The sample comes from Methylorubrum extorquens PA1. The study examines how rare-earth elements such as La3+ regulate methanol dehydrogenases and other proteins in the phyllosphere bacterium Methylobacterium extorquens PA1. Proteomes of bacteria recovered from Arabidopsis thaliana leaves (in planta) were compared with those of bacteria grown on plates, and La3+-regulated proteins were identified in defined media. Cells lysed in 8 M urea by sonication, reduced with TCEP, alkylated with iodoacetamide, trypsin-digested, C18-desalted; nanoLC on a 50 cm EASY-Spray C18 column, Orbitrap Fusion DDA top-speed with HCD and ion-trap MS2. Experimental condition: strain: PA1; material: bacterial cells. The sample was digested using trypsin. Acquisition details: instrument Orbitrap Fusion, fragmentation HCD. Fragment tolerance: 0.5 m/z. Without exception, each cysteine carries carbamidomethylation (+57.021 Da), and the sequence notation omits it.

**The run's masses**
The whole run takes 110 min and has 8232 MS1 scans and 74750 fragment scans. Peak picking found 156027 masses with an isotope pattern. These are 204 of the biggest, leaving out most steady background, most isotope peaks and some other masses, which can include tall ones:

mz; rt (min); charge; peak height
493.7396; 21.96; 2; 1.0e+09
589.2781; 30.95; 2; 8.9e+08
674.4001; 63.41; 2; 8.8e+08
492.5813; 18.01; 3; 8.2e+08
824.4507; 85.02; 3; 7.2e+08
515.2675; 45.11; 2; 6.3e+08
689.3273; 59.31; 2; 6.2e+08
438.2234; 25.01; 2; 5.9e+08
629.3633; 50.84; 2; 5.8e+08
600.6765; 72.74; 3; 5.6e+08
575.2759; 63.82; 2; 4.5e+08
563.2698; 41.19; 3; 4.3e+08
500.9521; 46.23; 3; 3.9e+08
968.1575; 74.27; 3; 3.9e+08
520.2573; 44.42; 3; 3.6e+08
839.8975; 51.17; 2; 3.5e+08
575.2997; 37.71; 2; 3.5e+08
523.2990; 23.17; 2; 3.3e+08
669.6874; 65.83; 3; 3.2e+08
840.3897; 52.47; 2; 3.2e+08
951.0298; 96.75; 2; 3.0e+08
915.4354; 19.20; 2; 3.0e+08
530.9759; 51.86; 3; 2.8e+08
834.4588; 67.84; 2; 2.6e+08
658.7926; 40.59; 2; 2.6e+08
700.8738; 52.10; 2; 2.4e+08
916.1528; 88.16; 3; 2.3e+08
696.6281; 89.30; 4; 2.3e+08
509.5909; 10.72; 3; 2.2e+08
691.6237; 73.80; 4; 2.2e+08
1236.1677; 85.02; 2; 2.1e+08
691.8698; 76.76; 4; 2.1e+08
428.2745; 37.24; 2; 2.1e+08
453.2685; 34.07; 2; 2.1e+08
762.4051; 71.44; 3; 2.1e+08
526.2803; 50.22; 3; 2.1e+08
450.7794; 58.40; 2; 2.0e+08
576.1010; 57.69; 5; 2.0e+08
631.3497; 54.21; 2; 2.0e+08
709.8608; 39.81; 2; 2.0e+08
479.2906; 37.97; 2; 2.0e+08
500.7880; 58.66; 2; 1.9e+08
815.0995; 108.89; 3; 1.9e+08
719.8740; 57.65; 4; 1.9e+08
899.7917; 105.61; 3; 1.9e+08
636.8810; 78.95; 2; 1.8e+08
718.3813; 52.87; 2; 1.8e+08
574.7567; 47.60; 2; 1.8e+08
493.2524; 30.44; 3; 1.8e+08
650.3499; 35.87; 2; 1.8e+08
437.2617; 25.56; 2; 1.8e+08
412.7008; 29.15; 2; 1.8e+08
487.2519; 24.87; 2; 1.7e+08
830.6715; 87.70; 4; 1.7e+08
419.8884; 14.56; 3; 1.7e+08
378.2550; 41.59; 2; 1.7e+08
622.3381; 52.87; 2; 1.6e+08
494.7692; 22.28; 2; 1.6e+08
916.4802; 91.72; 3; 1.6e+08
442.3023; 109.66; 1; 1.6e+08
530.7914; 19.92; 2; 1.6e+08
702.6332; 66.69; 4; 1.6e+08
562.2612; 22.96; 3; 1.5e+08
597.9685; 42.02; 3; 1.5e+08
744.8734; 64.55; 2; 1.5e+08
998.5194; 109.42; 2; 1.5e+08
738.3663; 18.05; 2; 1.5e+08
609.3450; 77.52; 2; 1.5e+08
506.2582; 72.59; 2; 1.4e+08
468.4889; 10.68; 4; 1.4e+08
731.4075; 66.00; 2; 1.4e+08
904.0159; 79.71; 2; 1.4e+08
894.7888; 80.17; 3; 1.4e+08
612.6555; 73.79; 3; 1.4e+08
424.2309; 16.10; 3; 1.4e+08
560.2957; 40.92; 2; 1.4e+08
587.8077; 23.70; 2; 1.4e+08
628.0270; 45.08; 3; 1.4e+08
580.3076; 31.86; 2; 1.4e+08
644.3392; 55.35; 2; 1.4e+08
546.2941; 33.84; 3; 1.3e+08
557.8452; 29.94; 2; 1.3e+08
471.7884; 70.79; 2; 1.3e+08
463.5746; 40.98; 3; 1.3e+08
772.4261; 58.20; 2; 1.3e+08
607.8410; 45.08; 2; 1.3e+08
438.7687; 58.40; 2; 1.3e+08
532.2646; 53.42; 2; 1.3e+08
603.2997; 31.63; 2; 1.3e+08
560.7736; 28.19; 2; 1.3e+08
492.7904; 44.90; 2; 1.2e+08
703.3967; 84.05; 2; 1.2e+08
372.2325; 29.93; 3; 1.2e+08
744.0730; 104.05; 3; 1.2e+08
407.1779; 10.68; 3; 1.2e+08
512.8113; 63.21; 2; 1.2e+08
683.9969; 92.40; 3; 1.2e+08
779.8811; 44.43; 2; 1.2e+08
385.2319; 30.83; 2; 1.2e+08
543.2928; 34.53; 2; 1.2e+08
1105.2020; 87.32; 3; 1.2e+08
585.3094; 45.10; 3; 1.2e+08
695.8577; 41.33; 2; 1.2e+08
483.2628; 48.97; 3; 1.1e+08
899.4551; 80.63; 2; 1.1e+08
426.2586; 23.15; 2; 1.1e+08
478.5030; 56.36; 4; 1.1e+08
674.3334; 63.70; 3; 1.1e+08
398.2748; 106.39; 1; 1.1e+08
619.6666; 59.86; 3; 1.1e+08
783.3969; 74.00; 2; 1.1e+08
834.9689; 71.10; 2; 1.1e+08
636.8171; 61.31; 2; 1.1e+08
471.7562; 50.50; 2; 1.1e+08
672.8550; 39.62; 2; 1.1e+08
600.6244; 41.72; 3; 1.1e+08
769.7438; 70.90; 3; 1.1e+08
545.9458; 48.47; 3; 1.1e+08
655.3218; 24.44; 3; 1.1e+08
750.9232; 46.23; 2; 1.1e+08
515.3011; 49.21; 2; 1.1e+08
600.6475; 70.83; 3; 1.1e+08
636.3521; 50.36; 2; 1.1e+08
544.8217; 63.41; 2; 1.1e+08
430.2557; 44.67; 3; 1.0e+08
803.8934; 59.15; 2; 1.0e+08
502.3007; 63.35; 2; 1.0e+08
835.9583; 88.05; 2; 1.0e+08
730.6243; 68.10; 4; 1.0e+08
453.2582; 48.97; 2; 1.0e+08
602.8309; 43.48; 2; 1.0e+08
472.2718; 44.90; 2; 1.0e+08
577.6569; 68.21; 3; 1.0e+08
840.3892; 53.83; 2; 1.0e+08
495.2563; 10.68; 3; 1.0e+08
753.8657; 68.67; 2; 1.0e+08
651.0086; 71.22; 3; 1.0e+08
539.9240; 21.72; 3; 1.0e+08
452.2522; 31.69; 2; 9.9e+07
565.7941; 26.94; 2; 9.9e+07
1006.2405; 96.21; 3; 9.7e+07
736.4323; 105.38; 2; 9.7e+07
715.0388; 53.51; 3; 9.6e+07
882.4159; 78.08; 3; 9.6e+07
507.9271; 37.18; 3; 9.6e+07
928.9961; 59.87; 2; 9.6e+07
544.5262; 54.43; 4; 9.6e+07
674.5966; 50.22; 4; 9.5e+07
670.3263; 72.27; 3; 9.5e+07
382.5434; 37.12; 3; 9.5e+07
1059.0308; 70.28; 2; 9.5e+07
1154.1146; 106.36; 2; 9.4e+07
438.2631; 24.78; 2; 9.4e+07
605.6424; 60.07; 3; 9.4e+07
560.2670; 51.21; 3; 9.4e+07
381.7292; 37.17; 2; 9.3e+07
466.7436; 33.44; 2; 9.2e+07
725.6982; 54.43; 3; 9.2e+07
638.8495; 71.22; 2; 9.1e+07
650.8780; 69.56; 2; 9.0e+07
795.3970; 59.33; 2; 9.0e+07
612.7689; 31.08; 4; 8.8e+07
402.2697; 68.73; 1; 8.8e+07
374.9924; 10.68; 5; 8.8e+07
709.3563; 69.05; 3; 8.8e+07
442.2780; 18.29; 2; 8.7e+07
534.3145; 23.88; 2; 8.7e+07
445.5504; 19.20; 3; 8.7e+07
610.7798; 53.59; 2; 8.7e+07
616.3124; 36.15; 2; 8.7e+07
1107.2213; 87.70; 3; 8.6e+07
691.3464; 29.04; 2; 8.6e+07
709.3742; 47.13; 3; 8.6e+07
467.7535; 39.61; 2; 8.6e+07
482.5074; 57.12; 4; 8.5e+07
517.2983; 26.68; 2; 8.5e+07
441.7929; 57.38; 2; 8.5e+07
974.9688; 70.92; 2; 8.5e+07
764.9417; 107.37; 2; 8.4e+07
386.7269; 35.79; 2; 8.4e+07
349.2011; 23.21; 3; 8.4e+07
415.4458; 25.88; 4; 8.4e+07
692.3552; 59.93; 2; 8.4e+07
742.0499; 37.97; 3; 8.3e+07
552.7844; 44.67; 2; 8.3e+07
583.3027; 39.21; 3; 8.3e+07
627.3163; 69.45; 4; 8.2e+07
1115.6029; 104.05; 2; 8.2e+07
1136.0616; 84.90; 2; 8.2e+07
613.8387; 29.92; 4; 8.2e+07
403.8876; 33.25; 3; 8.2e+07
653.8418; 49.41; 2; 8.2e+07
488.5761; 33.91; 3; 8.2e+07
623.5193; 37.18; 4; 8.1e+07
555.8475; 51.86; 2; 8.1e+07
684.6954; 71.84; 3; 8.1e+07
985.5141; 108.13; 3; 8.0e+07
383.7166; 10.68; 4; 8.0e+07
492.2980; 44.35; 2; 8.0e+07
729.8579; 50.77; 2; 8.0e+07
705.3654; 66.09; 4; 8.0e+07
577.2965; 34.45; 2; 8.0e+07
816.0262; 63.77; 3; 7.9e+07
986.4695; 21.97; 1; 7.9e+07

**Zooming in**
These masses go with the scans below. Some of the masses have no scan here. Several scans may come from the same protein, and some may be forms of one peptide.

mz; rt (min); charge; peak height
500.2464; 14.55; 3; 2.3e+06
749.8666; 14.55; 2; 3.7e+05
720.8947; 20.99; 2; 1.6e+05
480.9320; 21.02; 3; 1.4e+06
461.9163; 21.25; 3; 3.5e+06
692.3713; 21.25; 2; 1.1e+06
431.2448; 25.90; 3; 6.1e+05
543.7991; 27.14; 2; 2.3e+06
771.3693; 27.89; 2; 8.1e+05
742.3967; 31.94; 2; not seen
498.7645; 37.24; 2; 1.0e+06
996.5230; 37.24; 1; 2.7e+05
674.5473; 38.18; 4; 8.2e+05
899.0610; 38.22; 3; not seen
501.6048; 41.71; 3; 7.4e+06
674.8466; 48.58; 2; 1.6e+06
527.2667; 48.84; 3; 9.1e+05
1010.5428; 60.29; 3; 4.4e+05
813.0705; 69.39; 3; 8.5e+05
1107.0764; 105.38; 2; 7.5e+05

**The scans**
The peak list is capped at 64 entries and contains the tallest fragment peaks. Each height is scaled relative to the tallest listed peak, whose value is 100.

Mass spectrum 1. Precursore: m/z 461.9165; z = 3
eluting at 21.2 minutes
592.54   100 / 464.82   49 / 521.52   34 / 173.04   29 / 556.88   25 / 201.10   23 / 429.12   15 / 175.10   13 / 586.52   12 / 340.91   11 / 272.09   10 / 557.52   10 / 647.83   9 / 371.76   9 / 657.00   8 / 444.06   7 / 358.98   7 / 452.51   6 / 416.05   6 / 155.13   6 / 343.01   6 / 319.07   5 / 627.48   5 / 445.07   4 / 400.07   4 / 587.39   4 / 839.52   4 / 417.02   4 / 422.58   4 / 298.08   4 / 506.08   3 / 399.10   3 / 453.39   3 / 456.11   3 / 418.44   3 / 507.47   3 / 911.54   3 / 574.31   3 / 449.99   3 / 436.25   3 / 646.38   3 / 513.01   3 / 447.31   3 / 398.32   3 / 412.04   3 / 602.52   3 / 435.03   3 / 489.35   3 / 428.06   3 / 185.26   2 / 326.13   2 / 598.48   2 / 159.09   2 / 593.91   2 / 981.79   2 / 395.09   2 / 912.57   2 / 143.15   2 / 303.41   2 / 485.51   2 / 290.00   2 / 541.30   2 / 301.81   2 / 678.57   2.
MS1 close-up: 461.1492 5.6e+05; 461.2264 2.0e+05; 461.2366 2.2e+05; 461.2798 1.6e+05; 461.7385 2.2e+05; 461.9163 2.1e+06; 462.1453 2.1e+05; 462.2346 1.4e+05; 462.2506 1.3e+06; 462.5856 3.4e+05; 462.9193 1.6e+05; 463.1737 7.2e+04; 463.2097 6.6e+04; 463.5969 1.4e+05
Peak identities:
175.10: y1
489.35: y5
586.52: y6
436.25: y8^2
464.82: y9^2
521.52: y10^2
556.88: y11^2
592.54: y12^2
657.00: y13^2
201.10: b2
272.09: b3
647.83: y13-H2O^2
173.04: a2
371.76: y7^2 or y11^3
587.39: y6 M+1
Leading candidate: AEAALGERPSGAVR
Certainty: confident, 99%
Protein: Uncharacterized protein (TK0001_2953, A0A2N9AQB6, Methylorubrum extorquens)

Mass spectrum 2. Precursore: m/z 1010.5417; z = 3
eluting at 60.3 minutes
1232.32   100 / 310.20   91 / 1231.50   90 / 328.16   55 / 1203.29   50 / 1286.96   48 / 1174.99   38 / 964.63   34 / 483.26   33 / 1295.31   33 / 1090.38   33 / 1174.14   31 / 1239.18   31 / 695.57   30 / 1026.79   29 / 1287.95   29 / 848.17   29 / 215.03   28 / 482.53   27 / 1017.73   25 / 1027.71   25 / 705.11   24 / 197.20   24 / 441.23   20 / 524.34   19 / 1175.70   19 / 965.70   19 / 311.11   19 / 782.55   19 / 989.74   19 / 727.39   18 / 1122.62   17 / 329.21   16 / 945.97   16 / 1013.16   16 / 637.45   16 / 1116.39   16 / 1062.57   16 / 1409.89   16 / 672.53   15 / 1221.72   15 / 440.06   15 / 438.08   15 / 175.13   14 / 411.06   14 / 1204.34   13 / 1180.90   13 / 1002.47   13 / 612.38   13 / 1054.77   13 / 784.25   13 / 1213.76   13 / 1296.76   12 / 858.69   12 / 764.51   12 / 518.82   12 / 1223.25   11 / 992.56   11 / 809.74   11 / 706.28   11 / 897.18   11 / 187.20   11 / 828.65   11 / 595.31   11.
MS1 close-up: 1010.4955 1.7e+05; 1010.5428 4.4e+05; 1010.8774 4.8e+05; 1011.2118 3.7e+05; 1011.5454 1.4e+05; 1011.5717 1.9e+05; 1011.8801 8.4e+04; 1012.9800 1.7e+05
Peak identities:
175.13: y1
964.63: y10
483.26: y10^2
1122.62: y12
1090.38: y25^2
727.39: y25^3
1174.14: y27^2
1231.50: y29^2
1295.31: y30^2
215.03: b2
328.16: b3
441.23: b4
1174.99: b28^2
310.20: b3-H2O
1062.57: b12-H2O
187.20: a2
705.11: y15^2 or b16^2
965.70: y10 M+1
Leading candidate: LTLIQGGPAGATTGVAAAATGQSAPAGGTVHAVR
Certainty: fairly confident, 90%
Protein: Vitamin B12-dependent ribonucleotide reductase (Mchl_1231, B7KQ83, Methylorubrum extorquens)

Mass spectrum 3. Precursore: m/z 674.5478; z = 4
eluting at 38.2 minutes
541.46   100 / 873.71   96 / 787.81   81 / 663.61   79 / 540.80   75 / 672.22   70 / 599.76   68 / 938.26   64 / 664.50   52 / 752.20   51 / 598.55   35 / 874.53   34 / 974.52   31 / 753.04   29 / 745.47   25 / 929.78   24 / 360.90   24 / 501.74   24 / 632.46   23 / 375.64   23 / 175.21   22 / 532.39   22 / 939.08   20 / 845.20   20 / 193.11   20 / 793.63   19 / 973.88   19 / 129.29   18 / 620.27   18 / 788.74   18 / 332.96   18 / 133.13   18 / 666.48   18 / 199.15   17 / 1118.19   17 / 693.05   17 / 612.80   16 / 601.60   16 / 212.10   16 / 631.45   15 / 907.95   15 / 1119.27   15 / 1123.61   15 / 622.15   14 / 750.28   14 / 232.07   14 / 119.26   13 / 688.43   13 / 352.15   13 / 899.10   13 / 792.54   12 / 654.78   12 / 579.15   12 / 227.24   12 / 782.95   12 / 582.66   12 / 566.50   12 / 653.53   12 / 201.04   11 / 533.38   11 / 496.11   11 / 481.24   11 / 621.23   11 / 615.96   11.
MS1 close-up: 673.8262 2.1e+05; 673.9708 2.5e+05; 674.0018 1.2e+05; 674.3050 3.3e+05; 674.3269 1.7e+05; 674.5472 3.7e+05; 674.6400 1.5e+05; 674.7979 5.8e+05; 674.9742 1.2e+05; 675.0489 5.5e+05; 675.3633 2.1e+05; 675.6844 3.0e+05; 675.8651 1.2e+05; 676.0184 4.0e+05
Peak identities:
175.21: y1
540.80: y9^2
598.55: y10^2
672.22: y11^2
752.20: y12^2
501.74: y12^3
787.81: y13^2
845.20: y14^2
873.71: y15^2
938.26: y16^2
973.88: y17^2
1118.19: y19^2
232.07: b2
332.96: b3
750.28: b6
Leading candidate: ACTQCEAEGDACFDPERNPALKR
Certainty: confident, 99%
Protein: Vitamin B12-dependent ribonucleotide reductase (Mchl_1231, B7KQ83, Methylorubrum extorquens)

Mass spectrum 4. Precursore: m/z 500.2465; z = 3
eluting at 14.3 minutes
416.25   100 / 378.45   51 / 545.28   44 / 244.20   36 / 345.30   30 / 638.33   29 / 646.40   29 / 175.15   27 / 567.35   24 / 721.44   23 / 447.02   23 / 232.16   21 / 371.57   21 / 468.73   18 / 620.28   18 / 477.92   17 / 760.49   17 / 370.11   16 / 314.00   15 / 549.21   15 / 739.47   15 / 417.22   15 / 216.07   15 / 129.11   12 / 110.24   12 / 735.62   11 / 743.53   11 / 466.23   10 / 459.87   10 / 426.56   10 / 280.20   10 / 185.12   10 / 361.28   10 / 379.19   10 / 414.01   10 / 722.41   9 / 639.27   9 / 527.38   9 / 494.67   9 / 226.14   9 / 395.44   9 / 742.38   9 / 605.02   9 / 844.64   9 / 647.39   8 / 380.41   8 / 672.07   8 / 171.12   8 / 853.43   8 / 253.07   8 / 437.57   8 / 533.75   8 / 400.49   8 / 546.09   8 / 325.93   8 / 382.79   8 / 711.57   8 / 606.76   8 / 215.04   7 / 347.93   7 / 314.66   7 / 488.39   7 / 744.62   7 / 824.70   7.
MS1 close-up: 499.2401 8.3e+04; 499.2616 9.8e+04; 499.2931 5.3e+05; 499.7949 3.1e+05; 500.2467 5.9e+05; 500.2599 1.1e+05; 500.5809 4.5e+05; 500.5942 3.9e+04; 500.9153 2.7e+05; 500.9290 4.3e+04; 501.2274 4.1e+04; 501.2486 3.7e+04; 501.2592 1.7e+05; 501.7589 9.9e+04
Peak identities:
175.15: y1
232.16: y2
345.30: y3
416.25: y4
545.28: y5
646.40: y6
760.49: y7
280.20: b3
466.23: b5
567.35: b6
638.33: b7
739.47: b8
853.43: b9
477.92: b10^2
527.38: y5-H2O
620.28: b7-H2O
361.28: b8-H2O^2
468.73: b10-H2O^2
110.24: H immonium
417.22: y4 M+1
546.09: y5 M+1
639.27: b7 M+1
647.39: y6 M+1
Leading candidate: AAHGETATNTEALGR
Certainty: confident, 99%
Protein: NADH-quinone oxidoreductase subunit J (BK022_22915, A0A1S1P172, Methylorubrum extorquens)

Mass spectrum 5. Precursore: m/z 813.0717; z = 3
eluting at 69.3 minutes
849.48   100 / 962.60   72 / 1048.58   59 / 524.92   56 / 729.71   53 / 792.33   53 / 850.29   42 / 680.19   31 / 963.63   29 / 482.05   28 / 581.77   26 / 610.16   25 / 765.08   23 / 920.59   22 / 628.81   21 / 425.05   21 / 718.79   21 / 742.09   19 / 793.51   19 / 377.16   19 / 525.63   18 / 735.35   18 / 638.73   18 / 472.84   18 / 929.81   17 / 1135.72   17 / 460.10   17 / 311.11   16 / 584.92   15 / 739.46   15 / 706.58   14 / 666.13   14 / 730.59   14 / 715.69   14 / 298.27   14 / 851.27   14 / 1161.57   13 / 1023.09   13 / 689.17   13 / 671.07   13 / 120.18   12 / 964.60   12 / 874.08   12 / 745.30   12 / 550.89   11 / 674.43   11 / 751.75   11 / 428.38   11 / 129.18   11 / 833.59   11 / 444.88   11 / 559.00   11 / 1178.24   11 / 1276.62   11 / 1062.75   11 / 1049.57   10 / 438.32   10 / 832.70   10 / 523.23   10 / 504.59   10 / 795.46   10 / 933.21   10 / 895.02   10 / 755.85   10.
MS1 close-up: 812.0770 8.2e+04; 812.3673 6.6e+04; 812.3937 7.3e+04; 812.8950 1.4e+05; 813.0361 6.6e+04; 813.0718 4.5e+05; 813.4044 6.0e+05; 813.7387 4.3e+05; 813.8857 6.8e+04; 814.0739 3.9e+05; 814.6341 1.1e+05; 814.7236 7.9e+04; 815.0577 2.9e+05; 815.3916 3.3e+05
Peak identities:
377.16: y3
735.35: y7
792.33: y8
849.48: y9
962.60: y10
482.05: y10^2
1276.62: y14
1048.58: b10
524.92: b10^2
1161.57: b11
689.17: b14^2
729.71: b15-H2O^2
581.77: y12^2 or b11^2
610.16: b12^2 or y13^2
638.73: b13^2 or y14^2
793.51: y8 M+1
850.29: y9 M+1
963.63: y10 M+1
1049.57: b10 M+1
Leading candidate: TDLAHVNPAEIGGTVLGGGEGDTTR
Certainty: confident, 99%
Protein: Vitamin B12-dependent ribonucleotide reductase (Mchl_1231, B7KQ83, Methylorubrum extorquens)

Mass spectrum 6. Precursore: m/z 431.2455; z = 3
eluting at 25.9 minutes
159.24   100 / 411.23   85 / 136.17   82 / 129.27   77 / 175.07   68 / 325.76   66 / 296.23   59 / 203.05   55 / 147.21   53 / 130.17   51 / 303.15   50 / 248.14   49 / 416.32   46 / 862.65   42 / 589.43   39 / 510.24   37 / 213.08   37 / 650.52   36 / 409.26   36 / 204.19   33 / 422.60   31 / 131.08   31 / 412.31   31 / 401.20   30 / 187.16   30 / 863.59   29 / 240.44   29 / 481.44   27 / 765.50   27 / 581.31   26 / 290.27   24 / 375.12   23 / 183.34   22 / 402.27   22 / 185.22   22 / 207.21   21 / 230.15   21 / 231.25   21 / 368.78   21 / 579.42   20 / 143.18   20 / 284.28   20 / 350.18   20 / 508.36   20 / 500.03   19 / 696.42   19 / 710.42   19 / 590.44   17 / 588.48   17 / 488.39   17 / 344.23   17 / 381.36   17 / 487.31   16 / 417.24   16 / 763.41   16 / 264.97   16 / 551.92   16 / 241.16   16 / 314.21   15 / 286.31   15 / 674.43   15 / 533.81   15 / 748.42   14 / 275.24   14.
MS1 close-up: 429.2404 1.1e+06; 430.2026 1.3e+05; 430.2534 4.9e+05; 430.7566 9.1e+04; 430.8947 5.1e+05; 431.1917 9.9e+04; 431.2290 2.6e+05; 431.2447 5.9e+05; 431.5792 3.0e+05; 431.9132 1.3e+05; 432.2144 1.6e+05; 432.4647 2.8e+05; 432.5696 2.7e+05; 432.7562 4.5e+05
Peak identities:
175.07: y1
303.15: y2
416.32: y3
579.42: y4
290.27: y4^2
650.52: y5
325.76: y5^2
765.50: y6
862.65: y7
481.44: y8^2
314.21: b3-NH3
136.17: Y immonium
417.24: y3 M+1
863.59: y7 M+1
Leading candidate: KAMVPDAYIKR
Certainty: confident, 99%
Protein: Vitamin B12-dependent ribonucleotide reductase (Mchl_1231, B7KQ83, Methylorubrum extorquens)

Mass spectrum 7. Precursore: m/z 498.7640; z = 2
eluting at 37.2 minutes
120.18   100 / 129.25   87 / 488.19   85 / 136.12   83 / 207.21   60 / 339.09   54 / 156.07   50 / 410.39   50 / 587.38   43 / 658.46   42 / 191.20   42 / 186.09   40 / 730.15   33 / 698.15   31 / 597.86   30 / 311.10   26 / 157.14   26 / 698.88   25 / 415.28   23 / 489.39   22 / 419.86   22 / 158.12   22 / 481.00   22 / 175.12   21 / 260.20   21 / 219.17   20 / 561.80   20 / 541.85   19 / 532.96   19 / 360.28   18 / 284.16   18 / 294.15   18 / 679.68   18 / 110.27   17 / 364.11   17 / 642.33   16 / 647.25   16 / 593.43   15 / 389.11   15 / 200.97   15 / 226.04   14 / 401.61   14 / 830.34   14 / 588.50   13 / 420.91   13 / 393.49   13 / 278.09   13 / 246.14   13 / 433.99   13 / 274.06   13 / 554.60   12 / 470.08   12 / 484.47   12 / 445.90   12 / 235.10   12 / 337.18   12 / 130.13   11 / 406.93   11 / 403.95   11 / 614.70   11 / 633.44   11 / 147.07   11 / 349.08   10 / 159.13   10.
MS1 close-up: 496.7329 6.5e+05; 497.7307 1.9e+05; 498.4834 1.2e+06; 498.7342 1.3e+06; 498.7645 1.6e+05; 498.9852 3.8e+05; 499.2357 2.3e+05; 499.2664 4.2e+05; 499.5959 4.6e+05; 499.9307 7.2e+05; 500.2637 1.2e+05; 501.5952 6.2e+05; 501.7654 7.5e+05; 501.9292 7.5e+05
Peak identities:
175.12: y1
246.14: y2
360.28: y3
488.19: y4
587.38: y5
658.46: y6
226.04: b2
339.09: b3
410.39: b4
311.10: a3
588.50: y5 M+1
Leading candidate: [-17.0265]-QNIAVQNAR
Certainty: confident, 99%
Protein: NADH-quinone oxidoreductase subunit J (BK022_22915, A0A1S1P172, Methylorubrum extorquens)

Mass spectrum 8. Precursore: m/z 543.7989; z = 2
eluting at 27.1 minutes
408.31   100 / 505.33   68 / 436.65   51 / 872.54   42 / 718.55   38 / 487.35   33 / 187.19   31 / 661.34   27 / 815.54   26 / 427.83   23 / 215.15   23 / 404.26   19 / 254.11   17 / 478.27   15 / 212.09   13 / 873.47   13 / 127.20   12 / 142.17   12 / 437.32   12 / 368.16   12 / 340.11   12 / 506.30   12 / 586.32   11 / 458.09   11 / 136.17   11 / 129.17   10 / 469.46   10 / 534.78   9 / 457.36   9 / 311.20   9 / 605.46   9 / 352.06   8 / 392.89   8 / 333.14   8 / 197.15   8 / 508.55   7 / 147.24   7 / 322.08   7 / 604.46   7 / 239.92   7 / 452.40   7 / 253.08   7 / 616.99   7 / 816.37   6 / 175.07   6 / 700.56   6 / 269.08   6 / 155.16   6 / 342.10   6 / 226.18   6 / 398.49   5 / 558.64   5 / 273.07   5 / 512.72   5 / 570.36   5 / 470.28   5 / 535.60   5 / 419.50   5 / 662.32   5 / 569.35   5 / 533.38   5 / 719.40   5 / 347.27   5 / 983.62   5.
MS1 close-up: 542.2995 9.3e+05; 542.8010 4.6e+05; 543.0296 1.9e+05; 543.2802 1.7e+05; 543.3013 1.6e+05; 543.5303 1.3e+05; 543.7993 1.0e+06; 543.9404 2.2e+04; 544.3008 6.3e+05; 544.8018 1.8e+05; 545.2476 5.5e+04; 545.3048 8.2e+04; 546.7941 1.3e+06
Peak identities:
175.07: y1
333.14: y3
404.26: y4
505.33: y5
604.46: y6
661.34: y7
718.55: y8
815.54: y9
872.54: y10
436.65: y10^2
215.15: b2
586.32: y6-H2O
700.56: y8-H2O
427.83: y10-H2O^2
478.27: y11-H2O^2
197.15: b2-H2O
254.11: b3-H2O
187.19: a2
408.31: b5-H2O or y9^2
487.35: y11^2 or y5-H2O
534.78: p-H2O^2
506.30: y5 M+1
662.32: y7 M+1
719.40: y8 M+1
816.37: y9 M+1
873.47: y10 M+1
Leading candidate: ITGPGGVTASAR
Certainty: confident, 99%
Protein: Uncharacterized protein (TK0001_2953, A0A2N9AQB6, Methylorubrum extorquens)

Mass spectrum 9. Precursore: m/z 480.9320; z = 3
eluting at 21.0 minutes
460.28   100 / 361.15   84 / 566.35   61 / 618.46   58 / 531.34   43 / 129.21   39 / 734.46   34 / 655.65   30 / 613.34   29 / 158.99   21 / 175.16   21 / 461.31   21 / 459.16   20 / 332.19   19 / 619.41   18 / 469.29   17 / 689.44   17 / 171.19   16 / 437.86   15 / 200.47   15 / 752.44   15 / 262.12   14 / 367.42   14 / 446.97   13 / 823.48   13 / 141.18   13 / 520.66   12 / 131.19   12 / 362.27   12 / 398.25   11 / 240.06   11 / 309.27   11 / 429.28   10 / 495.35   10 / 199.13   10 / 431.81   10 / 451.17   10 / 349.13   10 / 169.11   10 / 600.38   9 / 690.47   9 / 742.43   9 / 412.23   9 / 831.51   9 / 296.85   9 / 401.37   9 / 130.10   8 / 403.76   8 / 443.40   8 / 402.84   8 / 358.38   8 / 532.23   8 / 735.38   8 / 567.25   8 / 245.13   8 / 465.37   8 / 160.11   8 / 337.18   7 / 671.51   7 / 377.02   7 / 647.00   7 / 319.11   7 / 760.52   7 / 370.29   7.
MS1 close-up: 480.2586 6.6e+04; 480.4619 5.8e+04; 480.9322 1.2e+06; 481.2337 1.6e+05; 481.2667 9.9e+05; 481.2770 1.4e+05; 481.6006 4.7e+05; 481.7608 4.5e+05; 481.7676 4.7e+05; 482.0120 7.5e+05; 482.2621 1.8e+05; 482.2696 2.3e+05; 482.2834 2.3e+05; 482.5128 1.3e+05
Peak identities:
175.16: y1
262.12: y2
361.15: y3
460.28: y4
531.34: y5
618.46: y6
689.44: y7
760.52: y8
429.28: y9^2
752.44: b8
377.02: b8^2
823.48: b9
412.23: b9^2
245.13: y2-NH3
600.38: y6-H2O
671.51: y7-H2O
199.13: b2-H2O
398.25: b4-H2O
566.35: b6-H2O
734.46: b8-H2O
362.27: y3 M+1
461.31: y4 M+1
532.23: y5 M+1
619.41: y6 M+1
690.47: y7 M+1
Leading candidate: ESAKPAPAASAVVSR
Certainty: confident, 99%
Protein: a variant or close relative of Vitamin B12-dependent ribonucleotide reductase (Mchl_1231, B7KQ83, Methylorubrum extorquens)

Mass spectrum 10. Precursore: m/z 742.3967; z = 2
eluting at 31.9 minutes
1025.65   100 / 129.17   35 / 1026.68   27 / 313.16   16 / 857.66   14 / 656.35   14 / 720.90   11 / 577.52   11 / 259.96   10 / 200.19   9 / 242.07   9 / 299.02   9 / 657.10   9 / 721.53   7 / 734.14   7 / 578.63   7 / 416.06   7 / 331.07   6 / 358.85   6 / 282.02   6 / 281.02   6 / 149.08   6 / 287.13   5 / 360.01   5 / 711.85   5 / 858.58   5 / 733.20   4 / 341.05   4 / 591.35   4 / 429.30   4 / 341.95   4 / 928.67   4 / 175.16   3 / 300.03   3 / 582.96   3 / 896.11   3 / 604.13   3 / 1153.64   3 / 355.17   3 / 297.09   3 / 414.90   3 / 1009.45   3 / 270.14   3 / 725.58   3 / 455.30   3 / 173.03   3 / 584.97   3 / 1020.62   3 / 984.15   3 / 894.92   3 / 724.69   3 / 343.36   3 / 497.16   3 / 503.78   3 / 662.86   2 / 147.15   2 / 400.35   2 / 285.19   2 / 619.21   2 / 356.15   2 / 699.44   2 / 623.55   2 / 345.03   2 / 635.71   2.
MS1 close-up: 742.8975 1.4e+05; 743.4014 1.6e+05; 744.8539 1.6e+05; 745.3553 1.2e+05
Peak identities:
175.16: y1
857.66: y9
429.30: y9^2
928.67: y10
1025.65: y11
1153.64: y12
577.52: y12^2
656.35: y14^2
173.03: b1
259.96: b2
331.07: b3
242.07: b2-H2O
313.16: b3-H2O
858.58: y9 M+1
1026.68: y11 M+1
Leading candidate: [+43.0058]-ESAKPAPAASAVVSR
Certainty: fairly confident, 85%
Competing matches: other - doubtful, 15%
Protein: a variant or close relative of Vitamin B12-dependent ribonucleotide reductase (Mchl_1231, B7KQ83, Methylorubrum extorquens)

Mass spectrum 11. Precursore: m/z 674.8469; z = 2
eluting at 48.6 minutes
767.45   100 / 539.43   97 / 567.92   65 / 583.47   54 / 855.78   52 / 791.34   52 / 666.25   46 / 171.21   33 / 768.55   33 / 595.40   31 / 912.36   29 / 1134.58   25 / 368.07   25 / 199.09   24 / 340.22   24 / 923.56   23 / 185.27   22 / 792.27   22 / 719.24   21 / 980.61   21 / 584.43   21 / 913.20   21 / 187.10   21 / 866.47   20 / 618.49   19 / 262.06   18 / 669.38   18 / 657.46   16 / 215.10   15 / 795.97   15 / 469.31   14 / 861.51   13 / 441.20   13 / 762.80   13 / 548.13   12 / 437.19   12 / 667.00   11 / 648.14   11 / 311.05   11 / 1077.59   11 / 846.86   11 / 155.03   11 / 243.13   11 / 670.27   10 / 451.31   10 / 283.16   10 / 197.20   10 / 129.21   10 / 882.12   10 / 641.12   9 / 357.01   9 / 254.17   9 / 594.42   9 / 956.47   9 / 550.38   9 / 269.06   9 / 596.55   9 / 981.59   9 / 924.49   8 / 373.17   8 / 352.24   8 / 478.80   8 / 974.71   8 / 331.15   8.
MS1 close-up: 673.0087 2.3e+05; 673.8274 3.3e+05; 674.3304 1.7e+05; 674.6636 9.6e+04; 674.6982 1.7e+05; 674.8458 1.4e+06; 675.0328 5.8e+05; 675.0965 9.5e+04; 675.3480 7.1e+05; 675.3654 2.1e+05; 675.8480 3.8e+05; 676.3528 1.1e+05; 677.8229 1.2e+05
Compared with scan 8, this peptide measures about 262.10 Da heavier. Recurring here: that scan's b2. Moved by the same mass: that scan's y1 to 437.19 (y3 here), y3 to 595.40 (y5 here), y5 to 767.45 (y7 here), y6 to 866.47 (y8 here), y7 to 923.56 (y9 here).
Peak identities:
437.19: y3
595.40: y5
767.45: y7
866.47: y8
923.56: y9
980.61: y10
1077.59: y11
539.43: y11^2
1134.58: y12
567.92: y12^2
618.49: y13^2
215.10: b2
912.36: b11
197.20: b2-H2O
254.17: b3-H2O
187.10: a2
596.55: y5 M+1
768.55: y7 M+1
913.20: b11 M+1
924.49: y9 M+1
981.59: y10 M+1
Leading candidate: ITGPGGVTASARFD
Certainty: confident, 99%
Protein: Uncharacterized protein (TK0001_2953, A0A2N9AQB6, Methylorubrum extorquens)

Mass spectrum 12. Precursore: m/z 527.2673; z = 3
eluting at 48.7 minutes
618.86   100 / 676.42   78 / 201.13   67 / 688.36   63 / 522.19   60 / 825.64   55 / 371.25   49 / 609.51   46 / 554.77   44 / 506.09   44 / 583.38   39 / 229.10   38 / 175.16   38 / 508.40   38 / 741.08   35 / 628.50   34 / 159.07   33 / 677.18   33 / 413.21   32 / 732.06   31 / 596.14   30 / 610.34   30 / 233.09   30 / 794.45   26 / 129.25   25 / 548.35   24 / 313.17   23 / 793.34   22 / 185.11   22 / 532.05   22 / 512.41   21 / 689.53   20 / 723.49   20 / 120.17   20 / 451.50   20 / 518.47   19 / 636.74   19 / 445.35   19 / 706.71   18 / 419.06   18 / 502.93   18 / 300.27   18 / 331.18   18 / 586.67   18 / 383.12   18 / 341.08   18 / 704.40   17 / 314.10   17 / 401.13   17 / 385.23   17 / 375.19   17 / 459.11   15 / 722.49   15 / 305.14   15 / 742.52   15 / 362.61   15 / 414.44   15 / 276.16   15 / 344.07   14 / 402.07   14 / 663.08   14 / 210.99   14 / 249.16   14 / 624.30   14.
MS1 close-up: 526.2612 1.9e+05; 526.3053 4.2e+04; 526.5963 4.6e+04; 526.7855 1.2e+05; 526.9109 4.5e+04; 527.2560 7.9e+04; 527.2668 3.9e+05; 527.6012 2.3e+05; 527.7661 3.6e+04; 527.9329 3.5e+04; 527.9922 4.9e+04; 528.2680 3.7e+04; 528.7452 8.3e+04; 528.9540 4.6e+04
Peak identities:
175.16: y1
276.16: y2
375.19: y3
688.36: y6
825.64: y7
506.09: y8^2
554.77: y9^2
583.38: y10^2
618.86: y11^2
676.42: y12^2
451.50: y12^3
741.08: y13^2
229.10: b2
344.07: b3
201.13: a2
413.21: y7^2 or y11^3
159.07: W immonium
689.53: y6 M+1
Leading candidate: VEDAGPWHAELVTR
Certainty: confident, 99%
Protein: Uncharacterized protein (TK0001_2953, A0A2N9AQB6, Methylorubrum extorquens)

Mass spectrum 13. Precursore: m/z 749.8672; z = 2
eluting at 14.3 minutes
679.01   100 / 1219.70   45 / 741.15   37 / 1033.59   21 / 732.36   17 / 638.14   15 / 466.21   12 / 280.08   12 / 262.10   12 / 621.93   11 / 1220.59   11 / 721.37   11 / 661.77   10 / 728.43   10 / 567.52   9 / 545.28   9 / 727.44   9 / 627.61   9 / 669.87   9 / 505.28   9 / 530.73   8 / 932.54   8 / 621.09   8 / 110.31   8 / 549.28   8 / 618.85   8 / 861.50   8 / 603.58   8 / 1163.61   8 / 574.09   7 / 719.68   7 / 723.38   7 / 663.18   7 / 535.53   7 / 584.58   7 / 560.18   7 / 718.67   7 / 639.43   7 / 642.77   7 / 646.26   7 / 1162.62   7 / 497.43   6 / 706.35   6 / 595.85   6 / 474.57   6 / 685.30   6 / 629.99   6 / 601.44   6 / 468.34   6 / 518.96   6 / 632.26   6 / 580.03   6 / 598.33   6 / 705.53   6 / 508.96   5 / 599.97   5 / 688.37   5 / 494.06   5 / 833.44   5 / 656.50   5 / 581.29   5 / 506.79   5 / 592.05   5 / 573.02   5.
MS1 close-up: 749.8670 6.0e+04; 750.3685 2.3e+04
Same neutral mass as scan 4, at another charge and at about the same time. Shared peaks include scan 4's b3, b5, b6, b7, y5 and y6.
Peak identities:
545.28: y5
646.26: y6
861.50: y8
932.54: y9
1033.59: y10
1162.62: y11
1219.70: y12
679.01: y13^2
280.08: b3
466.21: b5
567.52: b6
638.14: b7
669.87: y13-H2O^2
262.10: b3-H2O
549.28: b6-H2O
721.37: b8-H2O
741.15: p-H2O^2
1220.59: y12 M+1
Leading candidate: AAHGETATNTEALGR
Certainty: confident, 99%
Protein: NADH-quinone oxidoreductase subunit J (BK022_22915, A0A1S1P172, Methylorubrum extorquens)

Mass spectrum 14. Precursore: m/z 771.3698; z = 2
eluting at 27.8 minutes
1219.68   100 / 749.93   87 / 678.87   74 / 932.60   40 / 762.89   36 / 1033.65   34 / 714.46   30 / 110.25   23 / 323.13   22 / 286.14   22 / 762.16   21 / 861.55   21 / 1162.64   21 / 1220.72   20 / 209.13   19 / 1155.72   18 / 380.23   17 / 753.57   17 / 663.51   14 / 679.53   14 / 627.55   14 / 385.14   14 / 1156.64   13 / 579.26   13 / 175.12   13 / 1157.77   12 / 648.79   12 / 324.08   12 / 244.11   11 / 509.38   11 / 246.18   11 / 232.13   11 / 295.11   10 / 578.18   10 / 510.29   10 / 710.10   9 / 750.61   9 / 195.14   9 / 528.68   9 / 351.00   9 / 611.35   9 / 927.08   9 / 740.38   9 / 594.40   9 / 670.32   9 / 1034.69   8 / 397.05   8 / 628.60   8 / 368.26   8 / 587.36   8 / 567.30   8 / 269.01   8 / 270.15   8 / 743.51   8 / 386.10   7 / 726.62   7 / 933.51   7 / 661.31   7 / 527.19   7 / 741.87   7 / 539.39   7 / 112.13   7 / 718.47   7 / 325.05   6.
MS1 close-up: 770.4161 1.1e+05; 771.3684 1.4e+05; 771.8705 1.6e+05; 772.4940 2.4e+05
Relative to scan 13, this peptide measures about 43.01 Da heavier. The peaks in common include that scan's y8, y9, y10, y11, y12 and y13^2. Shifted by that mass: that scan's b3 to 323.13, b5 to 509.38.
Peak identities:
175.12: y1
232.13: y2
861.55: y8
932.60: y9
1033.65: y10
1162.64: y11
1219.68: y12
678.87: y13^2
714.46: y14^2
323.13: b3
380.23: b4
509.38: b5
743.51: y7-NH3
110.25: H immonium
933.51: y9 M+1
1034.69: y10 M+1
1220.72: y12 M+1
Leading candidate: [+43.0058]-AAHGETATNTEALGR
Certainty: fairly confident, 85%
Competing matches: other - doubtful, 15%
Protein: NADH-quinone oxidoreductase subunit J (BK022_22915, A0A1S1P172, Methylorubrum extorquens)

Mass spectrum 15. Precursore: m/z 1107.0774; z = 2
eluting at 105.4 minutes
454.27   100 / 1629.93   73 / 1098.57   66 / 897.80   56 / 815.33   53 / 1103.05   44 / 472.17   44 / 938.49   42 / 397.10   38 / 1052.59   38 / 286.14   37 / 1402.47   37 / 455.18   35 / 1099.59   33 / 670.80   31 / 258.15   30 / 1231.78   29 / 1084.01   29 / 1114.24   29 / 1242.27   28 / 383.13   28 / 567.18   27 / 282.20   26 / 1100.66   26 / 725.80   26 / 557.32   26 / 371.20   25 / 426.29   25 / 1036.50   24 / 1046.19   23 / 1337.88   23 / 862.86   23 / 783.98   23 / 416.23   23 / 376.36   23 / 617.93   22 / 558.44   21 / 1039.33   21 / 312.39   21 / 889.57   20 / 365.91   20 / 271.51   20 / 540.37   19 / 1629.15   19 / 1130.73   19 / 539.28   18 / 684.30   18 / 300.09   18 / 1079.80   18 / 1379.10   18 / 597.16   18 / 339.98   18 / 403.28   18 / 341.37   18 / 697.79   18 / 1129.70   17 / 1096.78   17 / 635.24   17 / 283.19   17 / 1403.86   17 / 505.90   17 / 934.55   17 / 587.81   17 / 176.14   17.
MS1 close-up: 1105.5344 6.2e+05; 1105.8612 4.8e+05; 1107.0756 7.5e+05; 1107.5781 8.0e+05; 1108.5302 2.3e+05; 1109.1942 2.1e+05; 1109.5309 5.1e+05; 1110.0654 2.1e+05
Peak identities:
815.33: y8
1129.70: y11
1402.47: y13
286.14: b3
540.37: y5-H2O
567.18: b6-H2O
371.20: a4
557.32: a6
258.15: a3 or y2-NH3
Leading candidate: LDGISVPESWSQVAADVLAQK
Certainty: leaning, 75%
Competing matches: VLSGEAISRPPAWMMRQAGR - doubtful, 5%; other - doubtful, 20%
The evidence is split between these peptides.
Protein: Vitamin B12-dependent ribonucleotide reductase (Mchl_1231, B7KQ83, Methylorubrum extorquens), if the peptide is right

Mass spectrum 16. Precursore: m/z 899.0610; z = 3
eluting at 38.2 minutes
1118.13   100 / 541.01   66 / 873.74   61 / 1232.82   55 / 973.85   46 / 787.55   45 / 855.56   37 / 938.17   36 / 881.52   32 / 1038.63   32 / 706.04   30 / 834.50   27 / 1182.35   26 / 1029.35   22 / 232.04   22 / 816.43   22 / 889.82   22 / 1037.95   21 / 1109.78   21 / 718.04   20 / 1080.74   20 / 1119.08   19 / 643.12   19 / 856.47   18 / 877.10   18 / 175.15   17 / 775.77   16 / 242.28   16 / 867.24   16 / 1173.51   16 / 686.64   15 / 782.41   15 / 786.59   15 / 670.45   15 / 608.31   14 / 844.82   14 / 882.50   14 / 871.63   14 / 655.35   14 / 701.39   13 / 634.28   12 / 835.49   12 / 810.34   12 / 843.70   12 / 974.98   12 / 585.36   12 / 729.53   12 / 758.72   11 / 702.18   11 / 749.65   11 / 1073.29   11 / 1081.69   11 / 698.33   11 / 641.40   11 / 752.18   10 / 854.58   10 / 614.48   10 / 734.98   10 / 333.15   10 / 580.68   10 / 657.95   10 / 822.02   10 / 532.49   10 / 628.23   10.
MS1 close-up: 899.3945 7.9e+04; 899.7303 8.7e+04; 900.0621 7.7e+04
Same neutral mass as scan 3, at another charge and at about the same time. The peaks in common include that scan's y9^2, y12^2, y13^2, y14^2, y15^2, y16^2, y17^2 and y19^2.
Peak identities:
175.15: y1
698.33: y6
854.58: y7
1080.74: y9
541.01: y9^2
752.18: y12^2
787.55: y13^2
844.82: y14^2
873.74: y15^2
938.17: y16^2
973.85: y17^2
1037.95: y18^2
1118.13: y19^2
1182.35: y20^2
1232.82: y21^2
232.04: b2
333.15: b3
1081.69: y9 M+1
Leading candidate: ACTQCEAEGDACFDPERNPALKR
Certainty: confident, 99%
Protein: Vitamin B12-dependent ribonucleotide reductase (Mchl_1231, B7KQ83, Methylorubrum extorquens)

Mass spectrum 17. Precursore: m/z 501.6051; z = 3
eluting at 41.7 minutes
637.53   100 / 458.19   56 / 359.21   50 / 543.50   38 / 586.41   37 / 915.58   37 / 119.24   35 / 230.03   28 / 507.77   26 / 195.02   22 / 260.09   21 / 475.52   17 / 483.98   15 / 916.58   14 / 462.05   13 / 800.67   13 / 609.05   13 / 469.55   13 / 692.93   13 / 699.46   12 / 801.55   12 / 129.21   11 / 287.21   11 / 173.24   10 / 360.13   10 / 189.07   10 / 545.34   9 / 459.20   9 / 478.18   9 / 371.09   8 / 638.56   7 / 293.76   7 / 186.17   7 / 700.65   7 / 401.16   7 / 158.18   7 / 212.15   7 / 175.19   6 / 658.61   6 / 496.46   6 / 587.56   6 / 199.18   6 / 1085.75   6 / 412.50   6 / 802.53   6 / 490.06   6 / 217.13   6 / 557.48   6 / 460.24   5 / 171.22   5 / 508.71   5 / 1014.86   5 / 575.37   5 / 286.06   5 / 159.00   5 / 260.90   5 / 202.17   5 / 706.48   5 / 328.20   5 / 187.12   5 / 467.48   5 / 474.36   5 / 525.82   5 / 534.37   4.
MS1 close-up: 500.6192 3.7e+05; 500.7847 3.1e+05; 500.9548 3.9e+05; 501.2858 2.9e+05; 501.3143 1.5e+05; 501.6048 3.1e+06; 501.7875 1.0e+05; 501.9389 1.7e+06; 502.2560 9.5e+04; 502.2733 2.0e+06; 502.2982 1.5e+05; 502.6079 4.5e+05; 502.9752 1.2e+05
Peak identities:
175.19: y1
359.21: y3
586.41: y5
293.76: y5^2
699.46: y6
800.67: y7
915.58: y8
507.77: y9^2
1085.75: y10
543.50: y10^2
609.05: y11^2
637.53: y12^2
287.21: b3
158.18: y1-NH3
534.37: y10-H2O^2
212.15: b2-H2O
202.17: a2
230.03: b2 or y4^2
458.19: y8^2 or y4
360.13: y3 M+1
587.56: y5 M+1
700.65: y6 M+1
916.58: y8 M+1
Leading candidate: TQGMAVDTIKVPSR
Certainty: confident, 99%
Protein: NADH-quinone oxidoreductase subunit J (BK022_22915, A0A1S1P172, Methylorubrum extorquens)

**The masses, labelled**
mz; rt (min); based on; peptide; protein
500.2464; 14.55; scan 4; AAHGETATNTEALGR; NADH-quinone oxidoreductase subunit J (A0A1S1P172)
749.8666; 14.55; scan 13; AAHGETATNTEALGR; NADH-quinone oxidoreductase subunit J (A0A1S1P172)
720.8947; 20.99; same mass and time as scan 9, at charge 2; ESAKPAPAASAVVSR; a variant or close relative of Vitamin B12-dependent ribonucleotide reductase (B7KQ83)
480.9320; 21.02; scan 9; ESAKPAPAASAVVSR; a variant or close relative of Vitamin B12-dependent ribonucleotide reductase (B7KQ83)
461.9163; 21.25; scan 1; AEAALGERPSGAVR; Uncharacterized protein (A0A2N9AQB6)
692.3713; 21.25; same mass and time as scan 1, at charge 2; AEAALGERPSGAVR; Uncharacterized protein (A0A2N9AQB6)
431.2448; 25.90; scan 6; KAMVPDAYIKR; Vitamin B12-dependent ribonucleotide reductase (B7KQ83)
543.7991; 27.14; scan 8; ITGPGGVTASAR; Uncharacterized protein (A0A2N9AQB6)
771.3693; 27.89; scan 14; [+43.0058]-AAHGETATNTEALGR; NADH-quinone oxidoreductase subunit J (A0A1S1P172)
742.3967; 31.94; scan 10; [+43.0058]-ESAKPAPAASAVVSR; a variant or close relative of Vitamin B12-dependent ribonucleotide reductase (B7KQ83)
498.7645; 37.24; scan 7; [-17.0265]-QNIAVQNAR; NADH-quinone oxidoreductase subunit J (A0A1S1P172)
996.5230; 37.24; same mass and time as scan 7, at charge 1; [-17.0265]-QNIAVQNAR; NADH-quinone oxidoreductase subunit J (A0A1S1P172)
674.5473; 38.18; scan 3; ACTQCEAEGDACFDPERNPALKR; Vitamin B12-dependent ribonucleotide reductase (B7KQ83)
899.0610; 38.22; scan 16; ACTQCEAEGDACFDPERNPALKR; Vitamin B12-dependent ribonucleotide reductase (B7KQ83)
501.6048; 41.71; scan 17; TQGMAVDTIKVPSR; NADH-quinone oxidoreductase subunit J (A0A1S1P172)
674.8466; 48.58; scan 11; ITGPGGVTASARFD; Uncharacterized protein (A0A2N9AQB6)
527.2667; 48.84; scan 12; VEDAGPWHAELVTR; Uncharacterized protein (A0A2N9AQB6)
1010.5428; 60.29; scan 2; LTLIQGGPAGATTGVAAAATGQSAPAGGTVHAVR; Vitamin B12-dependent ribonucleotide reductase (B7KQ83)
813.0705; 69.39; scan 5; TDLAHVNPAEIGGTVLGGGEGDTTR; Vitamin B12-dependent ribonucleotide reductase (B7KQ83)
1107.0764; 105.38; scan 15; LDGISVPESWSQVAADVLAQK (uncertain); Vitamin B12-dependent ribonucleotide reductase (B7KQ83), if the peptide is right

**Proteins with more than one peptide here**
- Scans 1, 8, 11 and 12: 4 peptides of Uncharacterized protein (TK0001_2953, A0A2N9AQB6, Methylorubrum extorquens). These scans cover residues 36-49 and 98-125 of its 125 residues.
- Scans 2, 3, 5, 6, 9, 10 and 16: 5 peptides of Vitamin B12-dependent ribonucleotide reductase (Mchl_1231, B7KQ83, Methylorubrum extorquens) or of its close relatives. Scan 15 may belong here too.
- Scans 4, 7, 13, 14 and 17: 3 peptides of NADH-quinone oxidoreductase subunit J (BK022_22915, A0A1S1P172, Methylorubrum extorquens). These scans cover residues 127-141 and 179-201 of its 206 residues.